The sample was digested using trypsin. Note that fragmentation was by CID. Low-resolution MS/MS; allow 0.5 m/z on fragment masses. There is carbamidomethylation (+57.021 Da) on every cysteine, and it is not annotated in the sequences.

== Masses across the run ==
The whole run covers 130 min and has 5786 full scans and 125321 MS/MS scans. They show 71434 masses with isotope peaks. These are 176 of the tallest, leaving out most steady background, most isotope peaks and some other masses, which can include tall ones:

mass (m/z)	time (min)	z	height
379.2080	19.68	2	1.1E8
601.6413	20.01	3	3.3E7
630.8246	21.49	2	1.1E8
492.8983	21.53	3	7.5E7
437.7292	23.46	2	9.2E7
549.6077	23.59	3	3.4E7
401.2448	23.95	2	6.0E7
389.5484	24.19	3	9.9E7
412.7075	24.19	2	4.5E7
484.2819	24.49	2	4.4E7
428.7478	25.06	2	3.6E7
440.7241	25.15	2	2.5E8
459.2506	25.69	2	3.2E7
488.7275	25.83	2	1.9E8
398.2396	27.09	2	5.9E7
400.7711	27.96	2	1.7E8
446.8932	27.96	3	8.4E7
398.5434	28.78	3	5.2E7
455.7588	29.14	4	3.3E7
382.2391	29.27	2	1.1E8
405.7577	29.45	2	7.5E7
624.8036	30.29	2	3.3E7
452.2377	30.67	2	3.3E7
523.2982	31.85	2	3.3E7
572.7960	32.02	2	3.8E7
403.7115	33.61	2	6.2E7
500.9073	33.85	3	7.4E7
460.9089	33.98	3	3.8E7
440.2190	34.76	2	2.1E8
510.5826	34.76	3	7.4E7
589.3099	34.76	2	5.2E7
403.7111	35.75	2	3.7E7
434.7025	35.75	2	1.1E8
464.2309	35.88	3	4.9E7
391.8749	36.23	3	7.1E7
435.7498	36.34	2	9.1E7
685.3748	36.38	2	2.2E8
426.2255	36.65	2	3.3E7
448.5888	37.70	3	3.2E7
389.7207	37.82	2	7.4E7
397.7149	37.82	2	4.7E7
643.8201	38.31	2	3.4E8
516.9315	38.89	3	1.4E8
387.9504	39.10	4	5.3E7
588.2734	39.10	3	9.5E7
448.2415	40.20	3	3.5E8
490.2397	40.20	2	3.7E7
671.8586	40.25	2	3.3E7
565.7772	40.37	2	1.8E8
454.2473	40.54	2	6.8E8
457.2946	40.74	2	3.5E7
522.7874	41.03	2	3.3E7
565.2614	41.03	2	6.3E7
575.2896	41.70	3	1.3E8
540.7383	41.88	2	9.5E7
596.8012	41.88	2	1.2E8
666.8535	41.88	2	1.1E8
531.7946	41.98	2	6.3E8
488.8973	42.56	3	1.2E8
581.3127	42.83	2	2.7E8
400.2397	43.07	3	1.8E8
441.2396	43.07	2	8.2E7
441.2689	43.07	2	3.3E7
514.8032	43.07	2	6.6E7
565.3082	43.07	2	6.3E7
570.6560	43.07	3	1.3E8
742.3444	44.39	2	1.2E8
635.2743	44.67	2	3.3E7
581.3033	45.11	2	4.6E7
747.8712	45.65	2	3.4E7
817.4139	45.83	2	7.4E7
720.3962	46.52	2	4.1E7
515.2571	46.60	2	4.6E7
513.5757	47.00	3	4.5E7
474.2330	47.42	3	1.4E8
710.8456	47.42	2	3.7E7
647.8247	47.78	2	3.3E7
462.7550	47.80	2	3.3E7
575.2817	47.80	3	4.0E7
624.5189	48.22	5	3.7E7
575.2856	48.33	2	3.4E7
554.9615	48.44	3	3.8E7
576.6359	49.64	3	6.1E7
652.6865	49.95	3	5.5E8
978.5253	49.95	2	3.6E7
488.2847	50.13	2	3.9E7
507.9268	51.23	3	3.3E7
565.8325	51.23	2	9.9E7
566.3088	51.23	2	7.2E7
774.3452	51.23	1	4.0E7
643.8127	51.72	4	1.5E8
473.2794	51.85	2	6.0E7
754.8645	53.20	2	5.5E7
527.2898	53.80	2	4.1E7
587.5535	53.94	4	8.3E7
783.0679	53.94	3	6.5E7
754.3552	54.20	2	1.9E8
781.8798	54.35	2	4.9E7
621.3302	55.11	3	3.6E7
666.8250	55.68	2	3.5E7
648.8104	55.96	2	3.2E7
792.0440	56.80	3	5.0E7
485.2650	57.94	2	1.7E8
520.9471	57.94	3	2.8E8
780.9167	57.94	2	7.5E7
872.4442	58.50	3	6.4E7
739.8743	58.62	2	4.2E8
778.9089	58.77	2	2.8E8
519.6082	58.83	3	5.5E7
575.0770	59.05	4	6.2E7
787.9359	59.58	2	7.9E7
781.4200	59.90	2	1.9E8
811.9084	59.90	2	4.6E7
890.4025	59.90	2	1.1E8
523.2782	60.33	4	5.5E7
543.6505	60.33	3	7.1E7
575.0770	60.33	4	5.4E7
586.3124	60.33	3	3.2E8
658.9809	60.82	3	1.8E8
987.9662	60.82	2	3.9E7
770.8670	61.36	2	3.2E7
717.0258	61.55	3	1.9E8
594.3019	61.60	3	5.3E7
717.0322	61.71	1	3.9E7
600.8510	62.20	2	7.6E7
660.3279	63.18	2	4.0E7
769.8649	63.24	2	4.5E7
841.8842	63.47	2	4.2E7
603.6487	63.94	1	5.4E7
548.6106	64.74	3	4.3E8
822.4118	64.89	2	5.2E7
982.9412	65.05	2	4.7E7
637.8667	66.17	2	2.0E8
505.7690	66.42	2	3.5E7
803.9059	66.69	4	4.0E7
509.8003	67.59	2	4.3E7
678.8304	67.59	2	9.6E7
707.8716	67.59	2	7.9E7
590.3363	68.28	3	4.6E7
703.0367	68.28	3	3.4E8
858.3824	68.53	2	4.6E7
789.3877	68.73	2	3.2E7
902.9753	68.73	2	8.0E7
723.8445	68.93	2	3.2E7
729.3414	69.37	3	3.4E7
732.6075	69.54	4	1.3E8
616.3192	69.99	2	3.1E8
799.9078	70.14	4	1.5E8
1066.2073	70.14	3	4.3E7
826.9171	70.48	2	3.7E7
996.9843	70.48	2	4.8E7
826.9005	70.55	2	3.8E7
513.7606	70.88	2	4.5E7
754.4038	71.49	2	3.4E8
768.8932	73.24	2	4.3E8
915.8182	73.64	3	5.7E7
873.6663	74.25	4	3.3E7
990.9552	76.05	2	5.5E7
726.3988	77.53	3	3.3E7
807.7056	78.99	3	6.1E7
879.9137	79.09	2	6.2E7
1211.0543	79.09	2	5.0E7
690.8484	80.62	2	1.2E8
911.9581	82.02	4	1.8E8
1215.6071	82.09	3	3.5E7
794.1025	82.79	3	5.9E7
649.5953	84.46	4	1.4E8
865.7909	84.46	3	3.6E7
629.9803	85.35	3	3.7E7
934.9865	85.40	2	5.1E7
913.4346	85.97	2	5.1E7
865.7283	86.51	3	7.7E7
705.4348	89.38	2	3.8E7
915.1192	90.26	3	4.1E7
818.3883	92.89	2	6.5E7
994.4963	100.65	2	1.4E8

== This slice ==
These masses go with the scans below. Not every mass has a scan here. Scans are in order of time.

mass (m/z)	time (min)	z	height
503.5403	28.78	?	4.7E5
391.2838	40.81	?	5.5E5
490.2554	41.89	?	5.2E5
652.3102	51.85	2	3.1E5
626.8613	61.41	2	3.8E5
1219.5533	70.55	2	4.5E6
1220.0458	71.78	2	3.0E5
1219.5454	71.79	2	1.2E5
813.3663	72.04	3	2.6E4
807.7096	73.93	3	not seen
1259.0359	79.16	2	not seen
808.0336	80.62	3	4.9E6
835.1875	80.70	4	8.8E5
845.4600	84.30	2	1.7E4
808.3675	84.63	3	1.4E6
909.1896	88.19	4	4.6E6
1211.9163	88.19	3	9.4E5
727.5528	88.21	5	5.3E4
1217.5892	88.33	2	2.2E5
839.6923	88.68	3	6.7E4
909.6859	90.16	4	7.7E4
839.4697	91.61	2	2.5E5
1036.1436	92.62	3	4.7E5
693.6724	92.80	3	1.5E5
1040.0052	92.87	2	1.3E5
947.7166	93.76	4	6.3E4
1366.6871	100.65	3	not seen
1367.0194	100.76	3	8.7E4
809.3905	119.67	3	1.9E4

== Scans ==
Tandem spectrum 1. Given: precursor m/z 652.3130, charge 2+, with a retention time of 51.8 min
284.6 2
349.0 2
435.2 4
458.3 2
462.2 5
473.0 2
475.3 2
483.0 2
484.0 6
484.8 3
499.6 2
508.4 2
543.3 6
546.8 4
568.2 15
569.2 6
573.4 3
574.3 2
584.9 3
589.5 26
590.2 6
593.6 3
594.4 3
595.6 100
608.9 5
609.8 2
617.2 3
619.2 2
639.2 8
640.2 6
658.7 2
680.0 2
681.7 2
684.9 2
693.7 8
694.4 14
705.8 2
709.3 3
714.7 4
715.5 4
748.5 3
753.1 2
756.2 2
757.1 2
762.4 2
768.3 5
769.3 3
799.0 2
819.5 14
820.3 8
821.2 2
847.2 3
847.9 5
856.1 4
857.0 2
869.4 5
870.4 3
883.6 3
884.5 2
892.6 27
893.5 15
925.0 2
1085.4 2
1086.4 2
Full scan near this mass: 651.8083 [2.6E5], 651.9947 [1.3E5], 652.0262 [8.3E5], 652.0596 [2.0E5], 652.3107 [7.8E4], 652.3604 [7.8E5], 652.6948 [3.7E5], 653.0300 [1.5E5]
Peak assignments:
b4+ 435.2
y4+ 462.2
b6+ 589.5
y6+ 715.5
Likeliest peptide: MSSEGPPRMSPK [doubtful]; alternatively HAQRESSSSASR as its M+1 isotope [doubtful]
More than one peptide fits the precursor and some of the fragments.

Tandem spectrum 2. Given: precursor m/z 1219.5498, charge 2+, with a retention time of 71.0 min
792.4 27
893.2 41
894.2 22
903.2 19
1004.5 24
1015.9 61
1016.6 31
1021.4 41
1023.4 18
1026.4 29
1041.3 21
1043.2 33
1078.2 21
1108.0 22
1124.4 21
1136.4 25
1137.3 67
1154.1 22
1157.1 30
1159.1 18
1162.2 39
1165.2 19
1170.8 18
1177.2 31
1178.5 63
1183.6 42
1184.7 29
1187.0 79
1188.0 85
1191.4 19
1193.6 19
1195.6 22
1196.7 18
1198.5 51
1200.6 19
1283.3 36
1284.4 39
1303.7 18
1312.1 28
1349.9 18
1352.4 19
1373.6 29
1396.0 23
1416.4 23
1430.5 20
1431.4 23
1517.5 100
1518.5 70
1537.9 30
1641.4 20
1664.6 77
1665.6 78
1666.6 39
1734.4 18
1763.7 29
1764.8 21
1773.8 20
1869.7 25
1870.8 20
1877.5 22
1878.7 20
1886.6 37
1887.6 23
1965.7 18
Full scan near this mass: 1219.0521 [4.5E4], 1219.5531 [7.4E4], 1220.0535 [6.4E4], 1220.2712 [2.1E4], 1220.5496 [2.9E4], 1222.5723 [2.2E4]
Peak assignments:
y6+ 792.4
y7+ 893.2
y7+ isotope 894.2
b10-NH3+ 903.2
y8+ 1021.4
y17++ 1026.4
y9+ 1136.4
b12+ 1154.1
y21++ 1183.6
y10+ 1283.3
b14+ 1416.4
y11+ 1430.5
y11+ isotope 1431.4
y12+ 1517.5
y12+ isotope 1518.5
y13+ 1664.6
y13+ isotope 1665.6
y14+ 1763.7
y14+ isotope 1764.8
b18-NH3+ 1869.7
b18-NH3+ isotope 1870.8
y15+ 1877.5
y15+ isotope 1878.7
b18+ 1886.6
b18+ isotope 1887.6
Likeliest peptide: AGAEGSSNVFSM(ox)FDQTQIQEFK as its M+1 isotope [leaning]

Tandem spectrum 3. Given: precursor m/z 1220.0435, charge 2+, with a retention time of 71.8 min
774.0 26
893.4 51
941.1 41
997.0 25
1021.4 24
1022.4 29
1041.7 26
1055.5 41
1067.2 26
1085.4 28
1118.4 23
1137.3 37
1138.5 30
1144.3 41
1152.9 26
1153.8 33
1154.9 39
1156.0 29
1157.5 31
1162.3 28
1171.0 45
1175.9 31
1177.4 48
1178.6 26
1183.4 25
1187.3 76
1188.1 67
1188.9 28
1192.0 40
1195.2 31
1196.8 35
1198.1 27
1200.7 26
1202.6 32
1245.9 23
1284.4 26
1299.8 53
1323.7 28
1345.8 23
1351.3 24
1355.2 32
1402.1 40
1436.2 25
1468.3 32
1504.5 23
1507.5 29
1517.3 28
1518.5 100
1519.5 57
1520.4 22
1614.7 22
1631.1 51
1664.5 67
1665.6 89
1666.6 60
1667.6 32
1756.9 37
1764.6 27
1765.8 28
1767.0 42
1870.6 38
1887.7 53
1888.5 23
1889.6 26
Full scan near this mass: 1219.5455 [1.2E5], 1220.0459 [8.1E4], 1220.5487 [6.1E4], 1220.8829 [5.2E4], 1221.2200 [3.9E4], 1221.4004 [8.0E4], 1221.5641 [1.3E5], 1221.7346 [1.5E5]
Peak assignments:
y7+ 893.4
y8+ 1022.4
y18++ 1055.5
y9+ 1137.3
y9+ isotope 1138.5
y10+ 1284.4
y12+ 1518.5
y12+ isotope 1519.5
y13+ 1665.6
y13+ isotope 1666.6
y14+ 1764.6
b18+ 1887.7
b18+ isotope 1888.5
Likeliest peptide: AGAEGSSNVFSM(ox)FDQ(deam)TQIQEFK as its M+1 isotope [leaning]; alternatively AGAEGSSN(deam)VFSM(ox)FDQTQIQEFK as its M+1 isotope [doubtful]; alternatively AGAEGSSN(deam)VFSM(ox)FDQ(deam)TQIQEFK [doubtful]
A deamidated peptide is hard to tell from a heavier isotope of the unmodified one.

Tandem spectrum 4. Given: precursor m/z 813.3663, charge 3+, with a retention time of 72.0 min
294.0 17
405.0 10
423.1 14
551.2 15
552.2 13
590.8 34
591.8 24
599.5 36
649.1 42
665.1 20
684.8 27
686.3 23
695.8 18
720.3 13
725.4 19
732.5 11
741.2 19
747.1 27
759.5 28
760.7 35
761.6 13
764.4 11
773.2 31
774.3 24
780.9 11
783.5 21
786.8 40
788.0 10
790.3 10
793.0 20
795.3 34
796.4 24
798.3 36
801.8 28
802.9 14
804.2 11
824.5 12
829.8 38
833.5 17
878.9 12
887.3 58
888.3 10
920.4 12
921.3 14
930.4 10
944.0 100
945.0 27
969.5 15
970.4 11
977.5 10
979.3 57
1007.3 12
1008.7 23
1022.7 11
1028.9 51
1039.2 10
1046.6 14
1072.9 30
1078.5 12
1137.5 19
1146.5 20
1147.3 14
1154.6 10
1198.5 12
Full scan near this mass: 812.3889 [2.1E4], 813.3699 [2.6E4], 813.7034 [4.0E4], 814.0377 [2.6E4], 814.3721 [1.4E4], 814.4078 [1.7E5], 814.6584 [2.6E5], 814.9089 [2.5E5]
Peak assignments:
y2+ 294.0
y3+ 423.1
b15++ or b9+ 773.2
y13++ 833.5
b17++ 887.3
b10+ 920.4
b18++ 944.0
b11+ 1007.3
b19++ 1008.7
y8+ 1022.7
b20++ 1072.9
y9+ 1137.5
b21++ or y20-H2O++ 1146.5
b12+ 1154.6
Likeliest peptide: AGAEGSSNVFSM(ox)FDQTQIQ(deam)EFK [fairly confident]

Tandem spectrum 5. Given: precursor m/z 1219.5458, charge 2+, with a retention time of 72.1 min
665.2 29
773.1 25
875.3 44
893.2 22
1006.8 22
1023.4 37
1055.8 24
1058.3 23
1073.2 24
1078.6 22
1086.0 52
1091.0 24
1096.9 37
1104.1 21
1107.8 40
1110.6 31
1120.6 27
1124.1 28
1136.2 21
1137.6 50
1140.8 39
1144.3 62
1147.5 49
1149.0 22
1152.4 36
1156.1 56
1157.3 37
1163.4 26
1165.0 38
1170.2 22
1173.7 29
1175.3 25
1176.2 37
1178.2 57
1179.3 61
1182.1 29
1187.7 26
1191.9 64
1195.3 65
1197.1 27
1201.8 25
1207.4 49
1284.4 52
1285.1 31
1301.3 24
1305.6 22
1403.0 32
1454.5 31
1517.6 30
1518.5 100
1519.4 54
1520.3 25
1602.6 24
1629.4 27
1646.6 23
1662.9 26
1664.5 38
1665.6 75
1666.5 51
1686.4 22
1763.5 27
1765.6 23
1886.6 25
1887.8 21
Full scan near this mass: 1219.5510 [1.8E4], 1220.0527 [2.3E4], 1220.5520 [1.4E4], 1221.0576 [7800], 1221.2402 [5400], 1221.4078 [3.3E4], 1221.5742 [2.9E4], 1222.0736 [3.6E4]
Peak assignments:
b9+ 773.1
y7+ 893.2
y18++ 1055.8
b12-H2O+ 1136.2
y9+ 1137.6
y10+ 1284.4
b13+ 1301.3
y12+ 1518.5
y12+ isotope 1519.4
b16-NH3+ 1629.4
b16+ 1646.6
y13+ 1665.6
y13+ isotope 1666.5
Likeliest peptide: AGAEGSSNVFSM(ox)FDQ(deam)TQIQEFK [leaning]; alternatively AGAEGSSNVFSM(ox)FDQTQIQ(deam)EFK [doubtful]; alternatively AGAEGSSNVFSM(ox)FDQTQ(deam)IQEFK [doubtful]
Too few site-determining ions to place the modification firmly.

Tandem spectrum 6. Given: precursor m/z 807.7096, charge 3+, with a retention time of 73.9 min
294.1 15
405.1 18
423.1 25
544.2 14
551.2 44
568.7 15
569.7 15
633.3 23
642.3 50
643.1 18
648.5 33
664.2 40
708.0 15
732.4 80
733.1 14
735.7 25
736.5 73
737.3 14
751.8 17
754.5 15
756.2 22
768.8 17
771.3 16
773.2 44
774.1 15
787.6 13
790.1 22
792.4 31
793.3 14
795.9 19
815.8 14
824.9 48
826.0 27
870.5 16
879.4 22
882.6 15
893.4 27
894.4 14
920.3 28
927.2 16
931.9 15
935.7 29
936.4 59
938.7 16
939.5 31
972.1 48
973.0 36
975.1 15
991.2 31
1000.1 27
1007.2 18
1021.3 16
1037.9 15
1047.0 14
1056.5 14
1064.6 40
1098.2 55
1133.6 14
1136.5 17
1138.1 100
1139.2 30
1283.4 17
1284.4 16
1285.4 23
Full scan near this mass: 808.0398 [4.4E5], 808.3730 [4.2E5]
Relative to scan 4, this peptide measures about 16.97 Da lighter. The peaks in common include that scan's b10+, b11+, y2+ and y3+. Shifted by that mass, divided by the ion's charge: that scan's b19++ to 1000.1, b20++ to 1064.6, y13++ to 824.9.
Peak assignments:
y2+ 294.1
y3-H2O+ 405.1
y3+ 423.1
y4+ 551.2
y9++ 568.7
b12++ 569.7
y10++ 642.3
y5+ 664.2
y11++ 708.0
y12++ 751.8
b9+ 773.2
b9+ isotope 774.1
y6+ 792.4
y6+ isotope 793.3
y13-H2O++ or b16++ 815.8
y13++ 824.9
b17-H2O++ 870.5
b17++ 879.4
y7+ 893.4
y7+ isotope 894.4
b10+ 920.3
y15++ 931.9
b18++ 936.4
y16++ 975.1
b19++ 1000.1
b11+ 1007.2
y18++ 1047.0
b20++ 1064.6
y9+ 1136.5
b21++ 1138.1
y10+ 1283.4
y10+ isotope 1284.4
b13+ 1285.4
Likeliest peptide: AGAEGSSNVFSMFDQTQIQEFK [confident]

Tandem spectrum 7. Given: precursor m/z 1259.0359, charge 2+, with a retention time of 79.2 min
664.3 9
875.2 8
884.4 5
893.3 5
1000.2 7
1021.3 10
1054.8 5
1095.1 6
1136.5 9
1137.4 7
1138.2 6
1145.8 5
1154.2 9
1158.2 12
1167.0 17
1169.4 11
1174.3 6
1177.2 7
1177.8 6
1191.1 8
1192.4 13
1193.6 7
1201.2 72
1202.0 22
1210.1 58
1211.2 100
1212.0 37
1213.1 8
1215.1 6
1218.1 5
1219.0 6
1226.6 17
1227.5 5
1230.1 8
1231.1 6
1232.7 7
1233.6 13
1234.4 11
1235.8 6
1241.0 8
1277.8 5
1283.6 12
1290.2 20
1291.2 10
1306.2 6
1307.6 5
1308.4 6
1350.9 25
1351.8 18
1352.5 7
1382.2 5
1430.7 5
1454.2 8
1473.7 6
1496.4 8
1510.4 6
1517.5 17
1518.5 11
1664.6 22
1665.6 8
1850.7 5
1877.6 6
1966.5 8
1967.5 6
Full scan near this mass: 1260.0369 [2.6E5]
Compared with scan 6, this peptide measures about 95.95 Da heavier. Recurring here: scan 6's y5+, y7+, y9+ and y10+. Shifted by that mass, divided by the ion's charge: that scan's y18++ to 1095.1.
Peak assignments:
y5+ 664.3
y7+ 893.3
b10+ 1000.2
y8+ 1021.3
y18++ 1095.1
y9+ 1136.5
y9+ isotope 1137.4
prec-H3PO4++ 1210.1
y10+ 1283.6
y11+ 1430.7
b14+ 1496.4
y12+ 1517.5
y12+ isotope 1518.5
y13+ 1664.6
y13+ isotope 1665.6
Likeliest peptide: AGAEGS(ph)SNVFSM(ox)FDQTQIQEFK [tentative]; alternatively AGAEGSS(ph)NVFSM(ox)FDQTQIQEFK [tentative]
Too few site-determining ions to place the modification firmly.

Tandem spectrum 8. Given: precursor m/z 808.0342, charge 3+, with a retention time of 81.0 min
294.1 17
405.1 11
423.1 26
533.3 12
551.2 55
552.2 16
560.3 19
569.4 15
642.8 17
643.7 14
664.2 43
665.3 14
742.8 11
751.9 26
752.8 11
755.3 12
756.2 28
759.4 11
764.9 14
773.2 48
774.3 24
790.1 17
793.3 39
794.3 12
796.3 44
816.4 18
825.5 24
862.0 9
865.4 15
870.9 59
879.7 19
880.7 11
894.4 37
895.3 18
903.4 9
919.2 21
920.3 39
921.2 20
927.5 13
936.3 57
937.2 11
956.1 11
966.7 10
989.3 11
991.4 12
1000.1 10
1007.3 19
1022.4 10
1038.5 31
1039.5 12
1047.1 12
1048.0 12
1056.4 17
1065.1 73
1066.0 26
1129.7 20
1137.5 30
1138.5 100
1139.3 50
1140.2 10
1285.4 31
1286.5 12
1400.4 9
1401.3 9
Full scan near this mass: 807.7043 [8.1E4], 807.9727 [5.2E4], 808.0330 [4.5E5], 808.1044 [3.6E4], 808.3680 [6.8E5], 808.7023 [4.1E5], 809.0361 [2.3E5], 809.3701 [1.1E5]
Compared with scan 6, this peptide measures about 0.97 Da heavier. Shared peaks include that scan's b13+, b17++, b18++, y2+, y3+, y4+, y5+ and y12++.
Peak assignments:
y2+ 294.1
y3-H2O+ 405.1
y3+ 423.1
y4+ 551.2
y4+ isotope 552.2
y9++ or b12++ 569.4
y10++ 642.8
y5+ 664.2
y5+ isotope 665.3
y12++ 751.9
b9-H2O+ 755.3
b15++ 764.9
b9+ 773.2
b9+ isotope 774.3
y6+ 793.3
y6+ isotope 794.3
y13-H2O++ 816.4
y13++ 825.5
b17-H2O++ 870.9
b17++ 879.7
y7+ 894.4
y7+ isotope 895.3
b10+ 920.3
b10+ isotope 921.2
b18-H2O++ 927.5
b18++ 936.3
b11-H2O+ 989.3
b19-H2O++ 991.4
b11+ 1007.3
y8+ 1022.4
y18-H2O++ 1038.5
b20++ 1065.1
y9+ 1137.5
b21++ or b12+ 1138.5
b13+ 1285.4
b13+ isotope 1286.5
b14+ 1400.4
b14+ isotope 1401.3
Likeliest peptide: AGAEGSSNVFSMFDQTQ(deam)IQEFK [fairly confident]; alternatively AGAEGSSNVFSMFDQTQIQ(deam)EFK [doubtful]
Too few site-determining ions to place the modification firmly.

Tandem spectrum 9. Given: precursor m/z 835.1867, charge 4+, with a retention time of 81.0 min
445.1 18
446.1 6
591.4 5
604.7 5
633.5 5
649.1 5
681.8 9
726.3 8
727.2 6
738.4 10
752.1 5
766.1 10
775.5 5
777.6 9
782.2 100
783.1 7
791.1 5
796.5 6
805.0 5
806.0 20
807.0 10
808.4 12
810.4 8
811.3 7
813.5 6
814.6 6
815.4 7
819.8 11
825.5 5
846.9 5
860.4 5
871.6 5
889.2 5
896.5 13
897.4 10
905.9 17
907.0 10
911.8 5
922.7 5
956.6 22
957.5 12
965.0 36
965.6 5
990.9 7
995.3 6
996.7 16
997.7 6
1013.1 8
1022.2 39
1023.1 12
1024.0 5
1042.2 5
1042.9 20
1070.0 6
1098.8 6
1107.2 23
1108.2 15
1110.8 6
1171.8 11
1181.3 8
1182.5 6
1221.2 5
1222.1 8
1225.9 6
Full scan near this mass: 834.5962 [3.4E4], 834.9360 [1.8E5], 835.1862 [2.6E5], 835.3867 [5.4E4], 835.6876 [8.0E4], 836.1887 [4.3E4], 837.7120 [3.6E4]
Peak assignments:
y5+ 445.1
y5+ isotope 446.1
y20+++ 681.8
b6+ 726.3
y22+++ 738.4
y16++ 806.0
b8+ 896.5
y18++ 905.9
y19++ 956.6
b27+++ 965.0
b9+ 995.3
y29+++ 996.7
y20++ 1022.2
y22++ 1107.2
b21++ 1110.8
y23++ 1171.8
y24++ 1221.2
Likeliest peptide: VIHDNFGIVEGLMTTVHAITATQKTVDGPSGK as its M+1 isotope [fairly confident]

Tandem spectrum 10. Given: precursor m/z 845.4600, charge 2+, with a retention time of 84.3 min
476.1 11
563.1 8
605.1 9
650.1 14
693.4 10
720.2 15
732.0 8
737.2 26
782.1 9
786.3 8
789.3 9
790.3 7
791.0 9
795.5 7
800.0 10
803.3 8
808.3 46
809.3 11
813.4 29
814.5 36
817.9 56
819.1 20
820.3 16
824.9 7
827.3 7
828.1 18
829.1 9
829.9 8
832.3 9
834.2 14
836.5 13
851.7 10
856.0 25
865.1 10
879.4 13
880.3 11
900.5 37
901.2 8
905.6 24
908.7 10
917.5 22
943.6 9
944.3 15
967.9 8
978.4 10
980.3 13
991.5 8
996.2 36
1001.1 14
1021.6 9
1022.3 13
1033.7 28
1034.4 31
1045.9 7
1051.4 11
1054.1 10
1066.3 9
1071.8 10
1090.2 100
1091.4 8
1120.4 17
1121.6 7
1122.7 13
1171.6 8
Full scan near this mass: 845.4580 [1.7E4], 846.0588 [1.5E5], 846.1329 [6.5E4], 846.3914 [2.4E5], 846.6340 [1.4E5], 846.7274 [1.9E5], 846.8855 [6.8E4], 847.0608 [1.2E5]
Peak assignments: no assignments
Likeliest peptide: no peptide assigned

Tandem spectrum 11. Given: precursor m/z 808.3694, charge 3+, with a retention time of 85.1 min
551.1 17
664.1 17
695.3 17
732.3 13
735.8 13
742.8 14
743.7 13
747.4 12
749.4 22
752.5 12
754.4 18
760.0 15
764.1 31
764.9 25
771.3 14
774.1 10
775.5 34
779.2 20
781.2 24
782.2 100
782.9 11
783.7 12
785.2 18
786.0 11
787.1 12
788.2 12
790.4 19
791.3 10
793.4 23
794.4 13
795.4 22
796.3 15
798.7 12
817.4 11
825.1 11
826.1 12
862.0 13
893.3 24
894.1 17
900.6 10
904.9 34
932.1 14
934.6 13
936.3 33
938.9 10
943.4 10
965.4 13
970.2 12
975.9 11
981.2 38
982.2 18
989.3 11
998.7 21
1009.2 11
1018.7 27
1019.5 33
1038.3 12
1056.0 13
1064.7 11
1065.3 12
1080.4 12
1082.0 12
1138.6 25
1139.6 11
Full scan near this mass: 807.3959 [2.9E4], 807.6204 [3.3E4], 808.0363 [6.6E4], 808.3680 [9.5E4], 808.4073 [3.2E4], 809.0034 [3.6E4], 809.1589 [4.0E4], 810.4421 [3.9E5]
Peak assignments:
y4+ 551.1
y5+ 664.1
y7+ 893.3
y15++ 932.1
b18++ 936.3
y17++ 1019.5
Likeliest peptide: AGAEGSSNVFSMFDQ(deam)TQIQEFK as its M+1 isotope [doubtful]; alternatively AGAEGSSNVFSMFDQTQIQ(deam)EFK as its M+1 isotope [doubtful]

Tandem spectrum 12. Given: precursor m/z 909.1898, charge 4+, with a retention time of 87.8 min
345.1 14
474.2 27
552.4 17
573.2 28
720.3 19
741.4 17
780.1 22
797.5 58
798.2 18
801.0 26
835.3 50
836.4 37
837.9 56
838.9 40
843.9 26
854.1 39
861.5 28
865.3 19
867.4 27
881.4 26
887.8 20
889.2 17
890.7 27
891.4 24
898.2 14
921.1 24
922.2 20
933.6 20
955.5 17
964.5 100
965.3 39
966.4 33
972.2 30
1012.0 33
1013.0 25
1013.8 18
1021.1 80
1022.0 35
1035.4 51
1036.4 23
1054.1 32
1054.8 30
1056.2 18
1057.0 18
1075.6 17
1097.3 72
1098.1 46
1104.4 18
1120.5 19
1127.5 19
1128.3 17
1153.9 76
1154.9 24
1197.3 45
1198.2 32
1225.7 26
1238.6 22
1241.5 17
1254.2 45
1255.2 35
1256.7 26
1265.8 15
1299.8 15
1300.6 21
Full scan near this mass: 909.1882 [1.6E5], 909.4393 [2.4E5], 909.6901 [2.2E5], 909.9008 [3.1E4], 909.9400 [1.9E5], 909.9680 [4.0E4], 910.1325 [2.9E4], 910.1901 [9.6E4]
Peak assignments:
y3+ 345.1
y4+ 474.2
y5+ 573.2
y6+ 720.3
b13++ 797.5
y7+ 835.3
b14++ 854.1
y16++ 921.1
y17-H2O++ 955.5
y8+ or y17++ 964.5
b25+++ 972.2
y18++ 1021.1
b8+ 1035.4
b8+ isotope 1036.4
b27+++ 1054.1
b18++ 1075.6
b28+++ 1097.3
y20++ 1120.5
y9+ 1127.5
y9+ isotope 1128.3
b30+++ 1153.9
b20++ 1197.3
b21++ 1225.7
y11+ 1241.5
b22++ 1254.2
Likeliest peptide: KIEFEQFLPMMQAISNNKDQGGYEDFVEGLR [confident]

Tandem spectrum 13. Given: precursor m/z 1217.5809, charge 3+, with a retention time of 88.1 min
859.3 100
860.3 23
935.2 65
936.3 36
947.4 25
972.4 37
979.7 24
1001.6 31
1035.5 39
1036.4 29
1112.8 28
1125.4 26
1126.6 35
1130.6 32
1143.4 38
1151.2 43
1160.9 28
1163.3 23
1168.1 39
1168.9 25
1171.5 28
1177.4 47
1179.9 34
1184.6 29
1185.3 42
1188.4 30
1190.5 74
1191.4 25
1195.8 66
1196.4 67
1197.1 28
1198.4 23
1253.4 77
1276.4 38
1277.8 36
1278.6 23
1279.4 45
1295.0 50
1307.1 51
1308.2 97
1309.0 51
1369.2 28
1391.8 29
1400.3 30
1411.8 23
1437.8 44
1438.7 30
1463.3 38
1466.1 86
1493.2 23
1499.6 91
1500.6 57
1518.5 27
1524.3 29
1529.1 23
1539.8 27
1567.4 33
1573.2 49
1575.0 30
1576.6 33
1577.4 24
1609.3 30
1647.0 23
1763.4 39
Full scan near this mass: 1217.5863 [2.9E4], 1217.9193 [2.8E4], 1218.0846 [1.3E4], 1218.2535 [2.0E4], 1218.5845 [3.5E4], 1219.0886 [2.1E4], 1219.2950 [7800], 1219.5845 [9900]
Peak assignments:
y8-NH3+ 947.4
b8+ 1035.5
b8+ isotope 1036.4
y10+ 1184.6
y23++ 1308.2
b25++ 1466.1
y26-H2O++ 1493.2
Likeliest peptide: KIEFEQFLPM(ox)MQAISNNKDQGGYEDFVEGLR as its M+1 isotope [doubtful]; alternatively KIEFEQFLPM(ox)MQAISNN(deam)KDQGGYEDFVEGLR [doubtful]; alternatively KIEFEQFLPM(ox)MQAISN(deam)NKDQGGYEDFVEGLR [doubtful]; alternatively KIEFEQFLPM(ox)MQAISNNKDQ(deam)GGYEDFVEGLR [doubtful]

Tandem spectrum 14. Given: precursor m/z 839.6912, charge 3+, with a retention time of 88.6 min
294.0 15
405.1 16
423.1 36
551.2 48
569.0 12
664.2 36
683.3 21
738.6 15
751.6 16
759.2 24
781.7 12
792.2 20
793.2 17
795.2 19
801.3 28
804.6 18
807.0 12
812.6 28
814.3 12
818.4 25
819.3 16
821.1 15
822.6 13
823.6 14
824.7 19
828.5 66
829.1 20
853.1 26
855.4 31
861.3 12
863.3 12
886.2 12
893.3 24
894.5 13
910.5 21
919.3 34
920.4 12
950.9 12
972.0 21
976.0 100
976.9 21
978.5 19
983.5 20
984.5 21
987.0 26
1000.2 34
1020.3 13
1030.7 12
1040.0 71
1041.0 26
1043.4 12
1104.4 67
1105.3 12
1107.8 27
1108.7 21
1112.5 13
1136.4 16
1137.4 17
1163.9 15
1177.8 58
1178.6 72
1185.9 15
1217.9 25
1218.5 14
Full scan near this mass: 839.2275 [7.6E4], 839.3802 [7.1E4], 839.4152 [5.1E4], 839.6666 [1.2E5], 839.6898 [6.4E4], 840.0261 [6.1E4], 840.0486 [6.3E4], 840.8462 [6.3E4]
Peak assignments:
y2+ 294.0
y3-H2O+ 405.1
y3+ 423.1
y4+ 551.2
y5+ 664.2
y12++ 759.2
y6+ 792.2
prec-H3PO4+++ 807.0
b15++ 812.6
b16-H3PO4++ 814.3
b9+ 853.1
b16++ 863.3
y7+ 893.3
y7+ isotope 894.5
b10+ 1000.2
b20++ 1112.5
y9+ or b12-H3PO4+ 1136.4
b21++ or y20-H2O++ 1185.9
Likeliest peptide: AGAEGS(ph)SNVFSM(ox)FDQTQIQEFK [tentative]; alternatively AGAEGSS(ph)NVFSM(ox)FDQTQIQEFK [doubtful]; alternatively AGAEGSSNVFS(ph)M(ox)FDQTQIQEFK [doubtful]
Too few site-determining ions to place the modification firmly.

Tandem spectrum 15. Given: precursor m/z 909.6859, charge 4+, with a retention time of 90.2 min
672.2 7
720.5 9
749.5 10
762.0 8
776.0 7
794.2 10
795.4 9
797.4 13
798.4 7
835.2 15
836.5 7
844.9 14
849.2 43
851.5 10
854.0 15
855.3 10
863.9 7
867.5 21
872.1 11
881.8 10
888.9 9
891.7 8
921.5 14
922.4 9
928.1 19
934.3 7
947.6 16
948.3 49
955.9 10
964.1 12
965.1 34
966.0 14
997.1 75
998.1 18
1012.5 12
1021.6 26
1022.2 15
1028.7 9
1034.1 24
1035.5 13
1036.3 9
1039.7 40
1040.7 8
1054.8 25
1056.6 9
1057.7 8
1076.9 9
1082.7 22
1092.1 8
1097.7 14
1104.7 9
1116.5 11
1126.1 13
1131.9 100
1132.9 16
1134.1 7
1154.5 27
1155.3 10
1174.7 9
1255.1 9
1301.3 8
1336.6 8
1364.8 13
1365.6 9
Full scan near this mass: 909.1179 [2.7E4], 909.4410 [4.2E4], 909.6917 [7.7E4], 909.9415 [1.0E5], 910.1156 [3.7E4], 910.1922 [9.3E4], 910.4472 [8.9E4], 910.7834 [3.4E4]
Peak assignments:
y6+ 720.5
b12++ 762.0
b13++ 797.4
y7+ or y22+++ 835.2
b14++ 854.0
y15++ 863.9
y16++ 921.5
b24+++ 934.3
y17++ 965.1
y26+++ 997.1
y18++ or b26+++ 1021.6
b8+ 1035.5
b8+ isotope 1036.3
y27+++ 1039.7
y29+++ 1131.9
Likeliest peptide: KIEFEQFLPMMQAISN(deam)NKDQGGYEDFVEGLR as its M+1 isotope [leaning]

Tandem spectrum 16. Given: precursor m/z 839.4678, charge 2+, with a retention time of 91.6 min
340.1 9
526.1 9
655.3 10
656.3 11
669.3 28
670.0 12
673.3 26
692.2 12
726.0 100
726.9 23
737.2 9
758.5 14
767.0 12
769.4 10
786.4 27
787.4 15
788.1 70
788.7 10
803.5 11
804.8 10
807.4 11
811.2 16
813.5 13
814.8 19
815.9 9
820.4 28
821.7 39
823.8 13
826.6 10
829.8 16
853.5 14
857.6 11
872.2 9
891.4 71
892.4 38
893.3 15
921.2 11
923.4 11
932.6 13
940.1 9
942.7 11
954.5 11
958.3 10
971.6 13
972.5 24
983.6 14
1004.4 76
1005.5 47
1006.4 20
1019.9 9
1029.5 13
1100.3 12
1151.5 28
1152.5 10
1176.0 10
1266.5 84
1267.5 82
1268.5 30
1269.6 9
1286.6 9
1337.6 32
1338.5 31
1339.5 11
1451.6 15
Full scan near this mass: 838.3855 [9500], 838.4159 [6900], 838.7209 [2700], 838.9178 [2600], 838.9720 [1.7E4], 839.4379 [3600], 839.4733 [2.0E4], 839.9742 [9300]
Peak assignments:
b3+ 340.1
b5+ 526.1
b6-H2O+ 655.3
b6-NH3+ 656.3
y12++ 669.3
b6+ 673.3
y6+ 692.2
y13++ 726.0
b7-NH3+ 769.4
b7+ 786.4
b7+ isotope 787.4
y7+ 820.4
prec-H2O++ 829.8
y8+ 891.4
y8+ isotope 892.4
y9+ 1004.4
y9+ isotope 1005.5
y10+ 1151.5
y10+ isotope 1152.5
y11+ 1266.5
y11+ isotope 1267.5
b12+ 1286.6
y12+ 1337.6
y12+ isotope 1338.5
Likeliest peptide: ILLAN(deam)FLAQTEALMK as its M+1 isotope [fairly confident]

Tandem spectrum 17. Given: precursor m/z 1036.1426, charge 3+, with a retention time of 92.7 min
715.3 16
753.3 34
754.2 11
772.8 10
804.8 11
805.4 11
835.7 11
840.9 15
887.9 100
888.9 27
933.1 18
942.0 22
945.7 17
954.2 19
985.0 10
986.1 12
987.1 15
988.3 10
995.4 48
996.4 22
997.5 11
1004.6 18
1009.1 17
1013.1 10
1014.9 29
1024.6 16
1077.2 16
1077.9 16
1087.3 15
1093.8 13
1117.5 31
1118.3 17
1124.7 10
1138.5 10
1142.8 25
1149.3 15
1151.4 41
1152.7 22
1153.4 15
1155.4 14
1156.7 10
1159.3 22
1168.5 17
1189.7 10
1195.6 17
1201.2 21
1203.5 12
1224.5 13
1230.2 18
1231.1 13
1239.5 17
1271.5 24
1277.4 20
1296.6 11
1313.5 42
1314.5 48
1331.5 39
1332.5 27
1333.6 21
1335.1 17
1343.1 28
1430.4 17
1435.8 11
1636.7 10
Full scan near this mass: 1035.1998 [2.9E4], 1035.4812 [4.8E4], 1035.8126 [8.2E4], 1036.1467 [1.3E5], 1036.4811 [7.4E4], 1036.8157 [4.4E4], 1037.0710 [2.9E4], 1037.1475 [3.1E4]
Peak assignments:
y15++ 887.9
b9+ 933.1
y8+ 954.2
y17++ 995.4
b11+ 1117.5
b11+ isotope 1118.3
y20++ 1151.4
y21++ 1201.2
b13-H2O+ 1313.5
b13-NH3+ 1314.5
b13+ 1331.5
b13+ isotope 1332.5
y12+ 1430.4
Likeliest peptide: AGQYDGLVELATICALCNDSSLDFN(deam)ETK as its M+1 isotope [doubtful]; alternatively AGQYDGLVELATICALCN(deam)DSSLDFNETK as its M+1 isotope [doubtful]

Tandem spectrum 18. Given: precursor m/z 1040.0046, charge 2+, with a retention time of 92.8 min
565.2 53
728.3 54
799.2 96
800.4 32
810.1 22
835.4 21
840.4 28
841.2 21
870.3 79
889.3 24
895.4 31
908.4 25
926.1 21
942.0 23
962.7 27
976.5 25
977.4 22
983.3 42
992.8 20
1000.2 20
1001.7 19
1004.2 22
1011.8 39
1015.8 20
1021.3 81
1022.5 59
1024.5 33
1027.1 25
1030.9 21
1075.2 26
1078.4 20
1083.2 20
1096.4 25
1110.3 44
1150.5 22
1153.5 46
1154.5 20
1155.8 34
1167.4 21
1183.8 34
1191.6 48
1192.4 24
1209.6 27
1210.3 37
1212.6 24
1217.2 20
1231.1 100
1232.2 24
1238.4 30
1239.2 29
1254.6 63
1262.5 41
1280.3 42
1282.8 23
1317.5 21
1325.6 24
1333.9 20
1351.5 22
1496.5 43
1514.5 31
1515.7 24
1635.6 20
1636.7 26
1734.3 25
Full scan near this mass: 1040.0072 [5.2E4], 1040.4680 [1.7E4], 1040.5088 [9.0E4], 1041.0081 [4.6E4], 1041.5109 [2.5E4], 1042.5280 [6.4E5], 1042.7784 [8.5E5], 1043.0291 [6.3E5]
Peak assignments:
y5+ 565.2
y6+ 728.3
y7+ 799.2
y7+ isotope 800.4
y8+ 870.3
b8+ 926.1
y9+ 983.3
b9-H2O+ 1021.3
b9-H2O+ isotope 1022.5
prec-H2O++ 1030.9
b10-H2O+ 1078.4
b10+ 1096.4
y11+ 1153.5
y11+ isotope 1154.5
y12+ 1254.6
b12+ 1280.3
y13+ 1325.6
b13+ 1351.5
b14-H2O+ 1496.5
b14+ 1514.5
Likeliest peptide: CFLDSMATLGLAAYGYGIR [confident]

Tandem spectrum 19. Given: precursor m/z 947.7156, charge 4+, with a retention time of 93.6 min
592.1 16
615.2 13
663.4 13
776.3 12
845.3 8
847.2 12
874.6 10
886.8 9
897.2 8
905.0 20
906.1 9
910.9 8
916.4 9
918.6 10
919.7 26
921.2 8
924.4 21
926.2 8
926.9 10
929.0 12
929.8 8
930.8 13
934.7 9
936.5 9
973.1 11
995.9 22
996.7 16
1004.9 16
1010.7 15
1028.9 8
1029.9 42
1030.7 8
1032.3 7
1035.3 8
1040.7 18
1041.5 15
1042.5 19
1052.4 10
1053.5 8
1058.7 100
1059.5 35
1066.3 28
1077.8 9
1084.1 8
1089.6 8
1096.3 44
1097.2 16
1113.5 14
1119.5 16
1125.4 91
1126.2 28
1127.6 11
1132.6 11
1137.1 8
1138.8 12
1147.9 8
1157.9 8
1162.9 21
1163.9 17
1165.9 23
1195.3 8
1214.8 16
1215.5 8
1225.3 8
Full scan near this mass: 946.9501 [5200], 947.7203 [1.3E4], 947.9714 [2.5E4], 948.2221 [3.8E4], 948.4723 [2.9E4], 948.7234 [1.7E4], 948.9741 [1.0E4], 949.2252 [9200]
Peak assignments:
b6+ 615.2
y6+ 663.4
b16++ 910.9
y9+ 1010.7
y26+++ 1029.9
y28+++ 1096.3
y29+++ 1125.4
b20++ 1138.8
b21++ 1195.3
Likeliest peptide: GLMISLSTDDPMQFHFTKEPLMEEYAIAAQVFK [confident]

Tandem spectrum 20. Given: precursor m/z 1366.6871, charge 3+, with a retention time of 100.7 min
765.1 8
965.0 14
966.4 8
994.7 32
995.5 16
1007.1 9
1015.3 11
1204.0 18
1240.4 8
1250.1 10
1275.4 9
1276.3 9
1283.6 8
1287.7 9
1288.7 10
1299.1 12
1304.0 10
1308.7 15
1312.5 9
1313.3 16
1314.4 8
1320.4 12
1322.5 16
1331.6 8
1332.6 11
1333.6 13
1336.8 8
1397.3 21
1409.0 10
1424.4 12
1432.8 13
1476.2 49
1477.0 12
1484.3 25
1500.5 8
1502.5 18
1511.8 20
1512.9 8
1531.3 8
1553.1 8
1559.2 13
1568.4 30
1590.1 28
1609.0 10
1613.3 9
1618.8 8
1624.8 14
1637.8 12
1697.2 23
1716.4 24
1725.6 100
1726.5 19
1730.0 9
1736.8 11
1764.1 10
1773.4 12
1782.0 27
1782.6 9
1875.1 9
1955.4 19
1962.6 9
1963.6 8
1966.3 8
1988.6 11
Peak assignments:
y17++ 1015.3
y34+++ 1283.6
y35+++ 1312.5
y22++ 1332.6
y24++ 1432.8
y25++ 1476.2
y13+ 1500.5
y26++ 1511.8
y27++ 1568.4
y28++ 1624.8
y30++ 1697.2
y31++ 1725.6
y15+ 1730.0
y32++ 1782.0
y33++ 1875.1
b35++ 1962.6
Likeliest peptide: YSVWIGGSILASLSTFQQMWITKQEYDEAGPSIVHR [fairly confident]

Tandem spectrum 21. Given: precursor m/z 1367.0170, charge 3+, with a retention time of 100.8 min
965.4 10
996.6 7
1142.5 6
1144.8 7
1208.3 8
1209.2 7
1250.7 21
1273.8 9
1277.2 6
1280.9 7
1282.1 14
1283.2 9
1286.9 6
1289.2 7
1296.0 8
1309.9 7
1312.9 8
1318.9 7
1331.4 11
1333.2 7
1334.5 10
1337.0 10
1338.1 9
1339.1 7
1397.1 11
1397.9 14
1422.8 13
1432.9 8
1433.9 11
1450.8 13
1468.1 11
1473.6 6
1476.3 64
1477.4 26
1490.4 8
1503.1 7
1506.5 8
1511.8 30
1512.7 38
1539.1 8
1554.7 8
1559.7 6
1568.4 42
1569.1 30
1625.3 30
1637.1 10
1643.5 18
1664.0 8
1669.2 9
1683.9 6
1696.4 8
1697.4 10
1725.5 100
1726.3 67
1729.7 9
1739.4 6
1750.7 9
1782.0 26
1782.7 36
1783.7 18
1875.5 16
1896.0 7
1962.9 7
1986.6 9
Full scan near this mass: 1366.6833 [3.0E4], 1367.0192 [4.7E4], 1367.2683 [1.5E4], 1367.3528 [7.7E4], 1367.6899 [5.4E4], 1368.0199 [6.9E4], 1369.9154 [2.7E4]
Peak assignments:
y9+ 965.4
y33+++ 1250.7
y21++ 1282.1
y24++ 1432.9
y25++ 1476.3
y26++ 1511.8
y27++ 1568.4
y28++ 1625.3
y31++ 1725.5
y15+ 1729.7
y32++ 1782.0
Likeliest peptide: YSVWIGGSILASLSTFQQMWITKQEYDEAGPSIVHR as its M+1 isotope [tentative]; alternatively YSVWIGGSILASLSTFQ(deam)QMWITKQEYDEAGPSIVHR [doubtful]
A deamidated peptide is hard to tell from a heavier isotope of the unmodified one.

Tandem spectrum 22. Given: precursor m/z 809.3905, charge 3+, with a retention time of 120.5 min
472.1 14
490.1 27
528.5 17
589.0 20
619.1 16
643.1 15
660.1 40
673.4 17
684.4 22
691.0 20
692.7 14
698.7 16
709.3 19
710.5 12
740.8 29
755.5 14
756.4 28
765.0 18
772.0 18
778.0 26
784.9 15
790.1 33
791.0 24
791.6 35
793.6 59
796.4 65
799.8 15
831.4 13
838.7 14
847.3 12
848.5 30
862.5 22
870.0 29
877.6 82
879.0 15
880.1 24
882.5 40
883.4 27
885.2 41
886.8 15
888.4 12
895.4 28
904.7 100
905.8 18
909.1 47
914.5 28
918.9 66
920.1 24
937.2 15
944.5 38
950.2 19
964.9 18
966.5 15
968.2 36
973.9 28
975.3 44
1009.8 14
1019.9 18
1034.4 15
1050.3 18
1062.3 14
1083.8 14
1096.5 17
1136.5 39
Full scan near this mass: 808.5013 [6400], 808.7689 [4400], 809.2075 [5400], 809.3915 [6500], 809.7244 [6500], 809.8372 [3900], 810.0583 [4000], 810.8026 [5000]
Peak assignments: no assignments
Likeliest peptide: unidentified

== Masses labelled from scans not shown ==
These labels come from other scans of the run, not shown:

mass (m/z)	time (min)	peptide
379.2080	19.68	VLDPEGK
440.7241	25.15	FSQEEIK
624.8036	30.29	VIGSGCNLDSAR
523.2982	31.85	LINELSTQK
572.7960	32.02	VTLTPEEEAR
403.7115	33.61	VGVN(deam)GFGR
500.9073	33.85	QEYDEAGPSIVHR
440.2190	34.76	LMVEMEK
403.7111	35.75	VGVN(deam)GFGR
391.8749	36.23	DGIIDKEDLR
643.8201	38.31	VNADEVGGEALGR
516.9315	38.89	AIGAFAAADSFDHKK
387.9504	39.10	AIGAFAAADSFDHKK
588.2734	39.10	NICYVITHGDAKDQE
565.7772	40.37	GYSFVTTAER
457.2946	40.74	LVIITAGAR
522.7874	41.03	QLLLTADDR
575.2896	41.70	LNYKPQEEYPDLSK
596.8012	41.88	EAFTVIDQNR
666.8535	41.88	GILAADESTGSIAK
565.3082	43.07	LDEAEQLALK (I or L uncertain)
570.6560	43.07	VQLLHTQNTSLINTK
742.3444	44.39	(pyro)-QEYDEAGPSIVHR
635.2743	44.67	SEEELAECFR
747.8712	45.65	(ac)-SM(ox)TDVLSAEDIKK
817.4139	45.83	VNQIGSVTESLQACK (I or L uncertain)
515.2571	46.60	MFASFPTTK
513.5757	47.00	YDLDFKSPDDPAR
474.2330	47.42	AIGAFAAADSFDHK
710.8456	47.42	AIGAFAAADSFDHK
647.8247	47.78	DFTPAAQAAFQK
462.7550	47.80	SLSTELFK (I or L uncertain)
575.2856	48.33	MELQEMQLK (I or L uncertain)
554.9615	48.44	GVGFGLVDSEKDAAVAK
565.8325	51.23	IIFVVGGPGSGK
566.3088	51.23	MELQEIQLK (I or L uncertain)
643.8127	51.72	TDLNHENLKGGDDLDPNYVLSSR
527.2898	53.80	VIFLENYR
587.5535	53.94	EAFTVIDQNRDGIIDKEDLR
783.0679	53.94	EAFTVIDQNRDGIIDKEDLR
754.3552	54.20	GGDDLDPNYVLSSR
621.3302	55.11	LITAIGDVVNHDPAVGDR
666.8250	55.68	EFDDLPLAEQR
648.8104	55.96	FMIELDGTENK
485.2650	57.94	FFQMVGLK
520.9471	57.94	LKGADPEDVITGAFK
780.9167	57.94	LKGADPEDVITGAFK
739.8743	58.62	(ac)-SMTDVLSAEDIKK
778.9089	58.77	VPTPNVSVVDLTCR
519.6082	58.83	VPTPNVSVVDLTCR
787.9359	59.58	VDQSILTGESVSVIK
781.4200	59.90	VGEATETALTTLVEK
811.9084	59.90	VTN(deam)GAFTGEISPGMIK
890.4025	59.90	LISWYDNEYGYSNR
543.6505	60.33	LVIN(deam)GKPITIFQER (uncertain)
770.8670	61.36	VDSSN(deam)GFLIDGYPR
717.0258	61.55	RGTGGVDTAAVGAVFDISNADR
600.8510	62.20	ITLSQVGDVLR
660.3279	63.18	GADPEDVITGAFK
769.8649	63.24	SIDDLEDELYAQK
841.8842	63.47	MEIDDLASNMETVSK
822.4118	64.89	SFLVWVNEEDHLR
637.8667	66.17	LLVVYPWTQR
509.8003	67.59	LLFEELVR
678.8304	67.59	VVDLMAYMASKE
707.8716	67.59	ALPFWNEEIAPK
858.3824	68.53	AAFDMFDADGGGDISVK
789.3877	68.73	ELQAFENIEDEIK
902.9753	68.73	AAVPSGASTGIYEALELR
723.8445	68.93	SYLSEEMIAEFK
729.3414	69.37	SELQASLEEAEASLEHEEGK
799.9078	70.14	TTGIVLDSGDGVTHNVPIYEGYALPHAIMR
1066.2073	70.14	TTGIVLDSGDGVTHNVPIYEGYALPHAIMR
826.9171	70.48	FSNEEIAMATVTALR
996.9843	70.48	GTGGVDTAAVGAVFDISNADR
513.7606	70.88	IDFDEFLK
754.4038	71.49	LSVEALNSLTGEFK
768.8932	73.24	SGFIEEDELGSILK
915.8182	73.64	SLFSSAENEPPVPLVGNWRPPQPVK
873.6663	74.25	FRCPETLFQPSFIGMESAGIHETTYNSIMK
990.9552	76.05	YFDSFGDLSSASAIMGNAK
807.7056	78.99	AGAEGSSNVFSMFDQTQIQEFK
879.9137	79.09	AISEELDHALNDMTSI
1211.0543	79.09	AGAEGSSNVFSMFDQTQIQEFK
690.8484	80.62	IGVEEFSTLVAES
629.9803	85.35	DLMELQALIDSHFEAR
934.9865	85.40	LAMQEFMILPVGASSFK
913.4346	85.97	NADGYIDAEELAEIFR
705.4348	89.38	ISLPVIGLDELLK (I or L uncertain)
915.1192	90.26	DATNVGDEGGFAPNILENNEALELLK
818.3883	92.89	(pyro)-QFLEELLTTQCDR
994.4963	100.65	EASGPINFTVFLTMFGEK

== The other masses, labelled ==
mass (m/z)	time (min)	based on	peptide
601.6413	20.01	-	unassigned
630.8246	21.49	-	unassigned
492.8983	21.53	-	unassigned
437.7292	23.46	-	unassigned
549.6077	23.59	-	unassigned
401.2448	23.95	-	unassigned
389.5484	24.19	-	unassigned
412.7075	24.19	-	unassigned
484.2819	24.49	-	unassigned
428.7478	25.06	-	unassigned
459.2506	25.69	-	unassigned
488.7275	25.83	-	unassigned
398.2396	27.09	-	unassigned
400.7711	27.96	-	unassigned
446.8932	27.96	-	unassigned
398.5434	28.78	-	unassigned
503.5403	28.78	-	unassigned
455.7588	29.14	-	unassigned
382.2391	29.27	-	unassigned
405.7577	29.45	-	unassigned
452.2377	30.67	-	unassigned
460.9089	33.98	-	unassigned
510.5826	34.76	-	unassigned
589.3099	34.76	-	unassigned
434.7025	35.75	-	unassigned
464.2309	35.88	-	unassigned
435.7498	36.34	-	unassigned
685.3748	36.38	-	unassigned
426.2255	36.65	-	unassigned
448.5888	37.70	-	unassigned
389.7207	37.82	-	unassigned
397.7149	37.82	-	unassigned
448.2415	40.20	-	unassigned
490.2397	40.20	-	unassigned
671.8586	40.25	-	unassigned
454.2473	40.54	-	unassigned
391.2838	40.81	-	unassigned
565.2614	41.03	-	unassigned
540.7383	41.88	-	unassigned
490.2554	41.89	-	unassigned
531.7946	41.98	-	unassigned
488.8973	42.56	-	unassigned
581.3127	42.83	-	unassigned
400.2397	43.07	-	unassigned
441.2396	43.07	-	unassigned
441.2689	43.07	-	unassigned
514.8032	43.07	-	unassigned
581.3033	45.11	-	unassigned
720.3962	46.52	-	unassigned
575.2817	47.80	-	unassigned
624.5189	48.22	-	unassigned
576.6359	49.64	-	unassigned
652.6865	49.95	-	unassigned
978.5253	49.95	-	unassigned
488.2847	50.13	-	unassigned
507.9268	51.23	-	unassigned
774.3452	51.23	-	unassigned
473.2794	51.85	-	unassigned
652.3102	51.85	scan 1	MSSEGPPRMSPK (only a guess)
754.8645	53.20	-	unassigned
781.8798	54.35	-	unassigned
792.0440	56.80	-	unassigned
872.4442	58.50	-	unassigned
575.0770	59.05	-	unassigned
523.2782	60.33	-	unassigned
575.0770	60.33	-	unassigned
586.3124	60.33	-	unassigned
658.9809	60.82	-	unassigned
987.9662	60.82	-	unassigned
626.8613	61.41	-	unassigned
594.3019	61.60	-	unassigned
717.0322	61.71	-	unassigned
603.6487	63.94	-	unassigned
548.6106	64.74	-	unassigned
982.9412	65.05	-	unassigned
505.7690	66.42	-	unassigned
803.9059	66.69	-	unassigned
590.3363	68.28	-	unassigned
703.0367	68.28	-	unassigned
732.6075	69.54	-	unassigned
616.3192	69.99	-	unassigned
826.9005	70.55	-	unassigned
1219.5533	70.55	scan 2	AGAEGSSNVFSM(ox)FDQTQIQEFK as its M+1 isotope (uncertain)
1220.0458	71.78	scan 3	AGAEGSSNVFSM(ox)FDQ(deam)TQIQEFK as its M+1 isotope (uncertain)
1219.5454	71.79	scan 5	AGAEGSSNVFSM(ox)FDQ(deam)TQIQEFK (uncertain)
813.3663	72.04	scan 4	AGAEGSSNVFSM(ox)FDQTQIQ(deam)EFK
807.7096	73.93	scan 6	AGAEGSSNVFSMFDQTQIQEFK
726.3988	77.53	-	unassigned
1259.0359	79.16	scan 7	AGAEGS(ph)SNVFSM(ox)FDQTQIQEFK (site uncertain)
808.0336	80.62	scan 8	AGAEGSSNVFSMFDQTQ(deam)IQEFK (site uncertain)
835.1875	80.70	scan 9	VIHDNFGIVEGLMTTVHAITATQKTVDGPSGK as its M+1 isotope
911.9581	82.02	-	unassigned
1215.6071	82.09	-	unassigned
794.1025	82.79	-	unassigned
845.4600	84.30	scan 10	unassigned
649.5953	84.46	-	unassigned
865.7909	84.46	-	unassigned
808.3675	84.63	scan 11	AGAEGSSNVFSMFDQ(deam)TQIQEFK as its M+1 isotope (only a guess)
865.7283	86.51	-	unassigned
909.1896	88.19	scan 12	KIEFEQFLPMMQAISNNKDQGGYEDFVEGLR
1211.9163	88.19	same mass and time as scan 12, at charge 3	KIEFEQFLPMMQAISNNKDQGGYEDFVEGLR
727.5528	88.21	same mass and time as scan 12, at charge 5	KIEFEQFLPMMQAISNNKDQGGYEDFVEGLR
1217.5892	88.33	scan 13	KIEFEQFLPM(ox)MQAISNNKDQGGYEDFVEGLR as its M+1 isotope (only a guess)
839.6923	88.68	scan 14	AGAEGS(ph)SNVFSM(ox)FDQTQIQEFK (site uncertain)
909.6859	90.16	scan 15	KIEFEQFLPMMQAISN(deam)NKDQGGYEDFVEGLR as its M+1 isotope (uncertain)
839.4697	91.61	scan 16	ILLAN(deam)FLAQTEALMK as its M+1 isotope
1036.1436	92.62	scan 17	AGQYDGLVELATICALCNDSSLDFN(deam)ETK as its M+1 isotope (only a guess)
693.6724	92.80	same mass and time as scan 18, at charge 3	CFLDSMATLGLAAYGYGIR
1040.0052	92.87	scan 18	CFLDSMATLGLAAYGYGIR
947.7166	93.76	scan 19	GLMISLSTDDPMQFHFTKEPLMEEYAIAAQVFK
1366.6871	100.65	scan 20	YSVWIGGSILASLSTFQQMWITKQEYDEAGPSIVHR
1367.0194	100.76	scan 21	YSVWIGGSILASLSTFQQMWITKQEYDEAGPSIVHR as its M+1 isotope (only a guess)
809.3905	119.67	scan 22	unassigned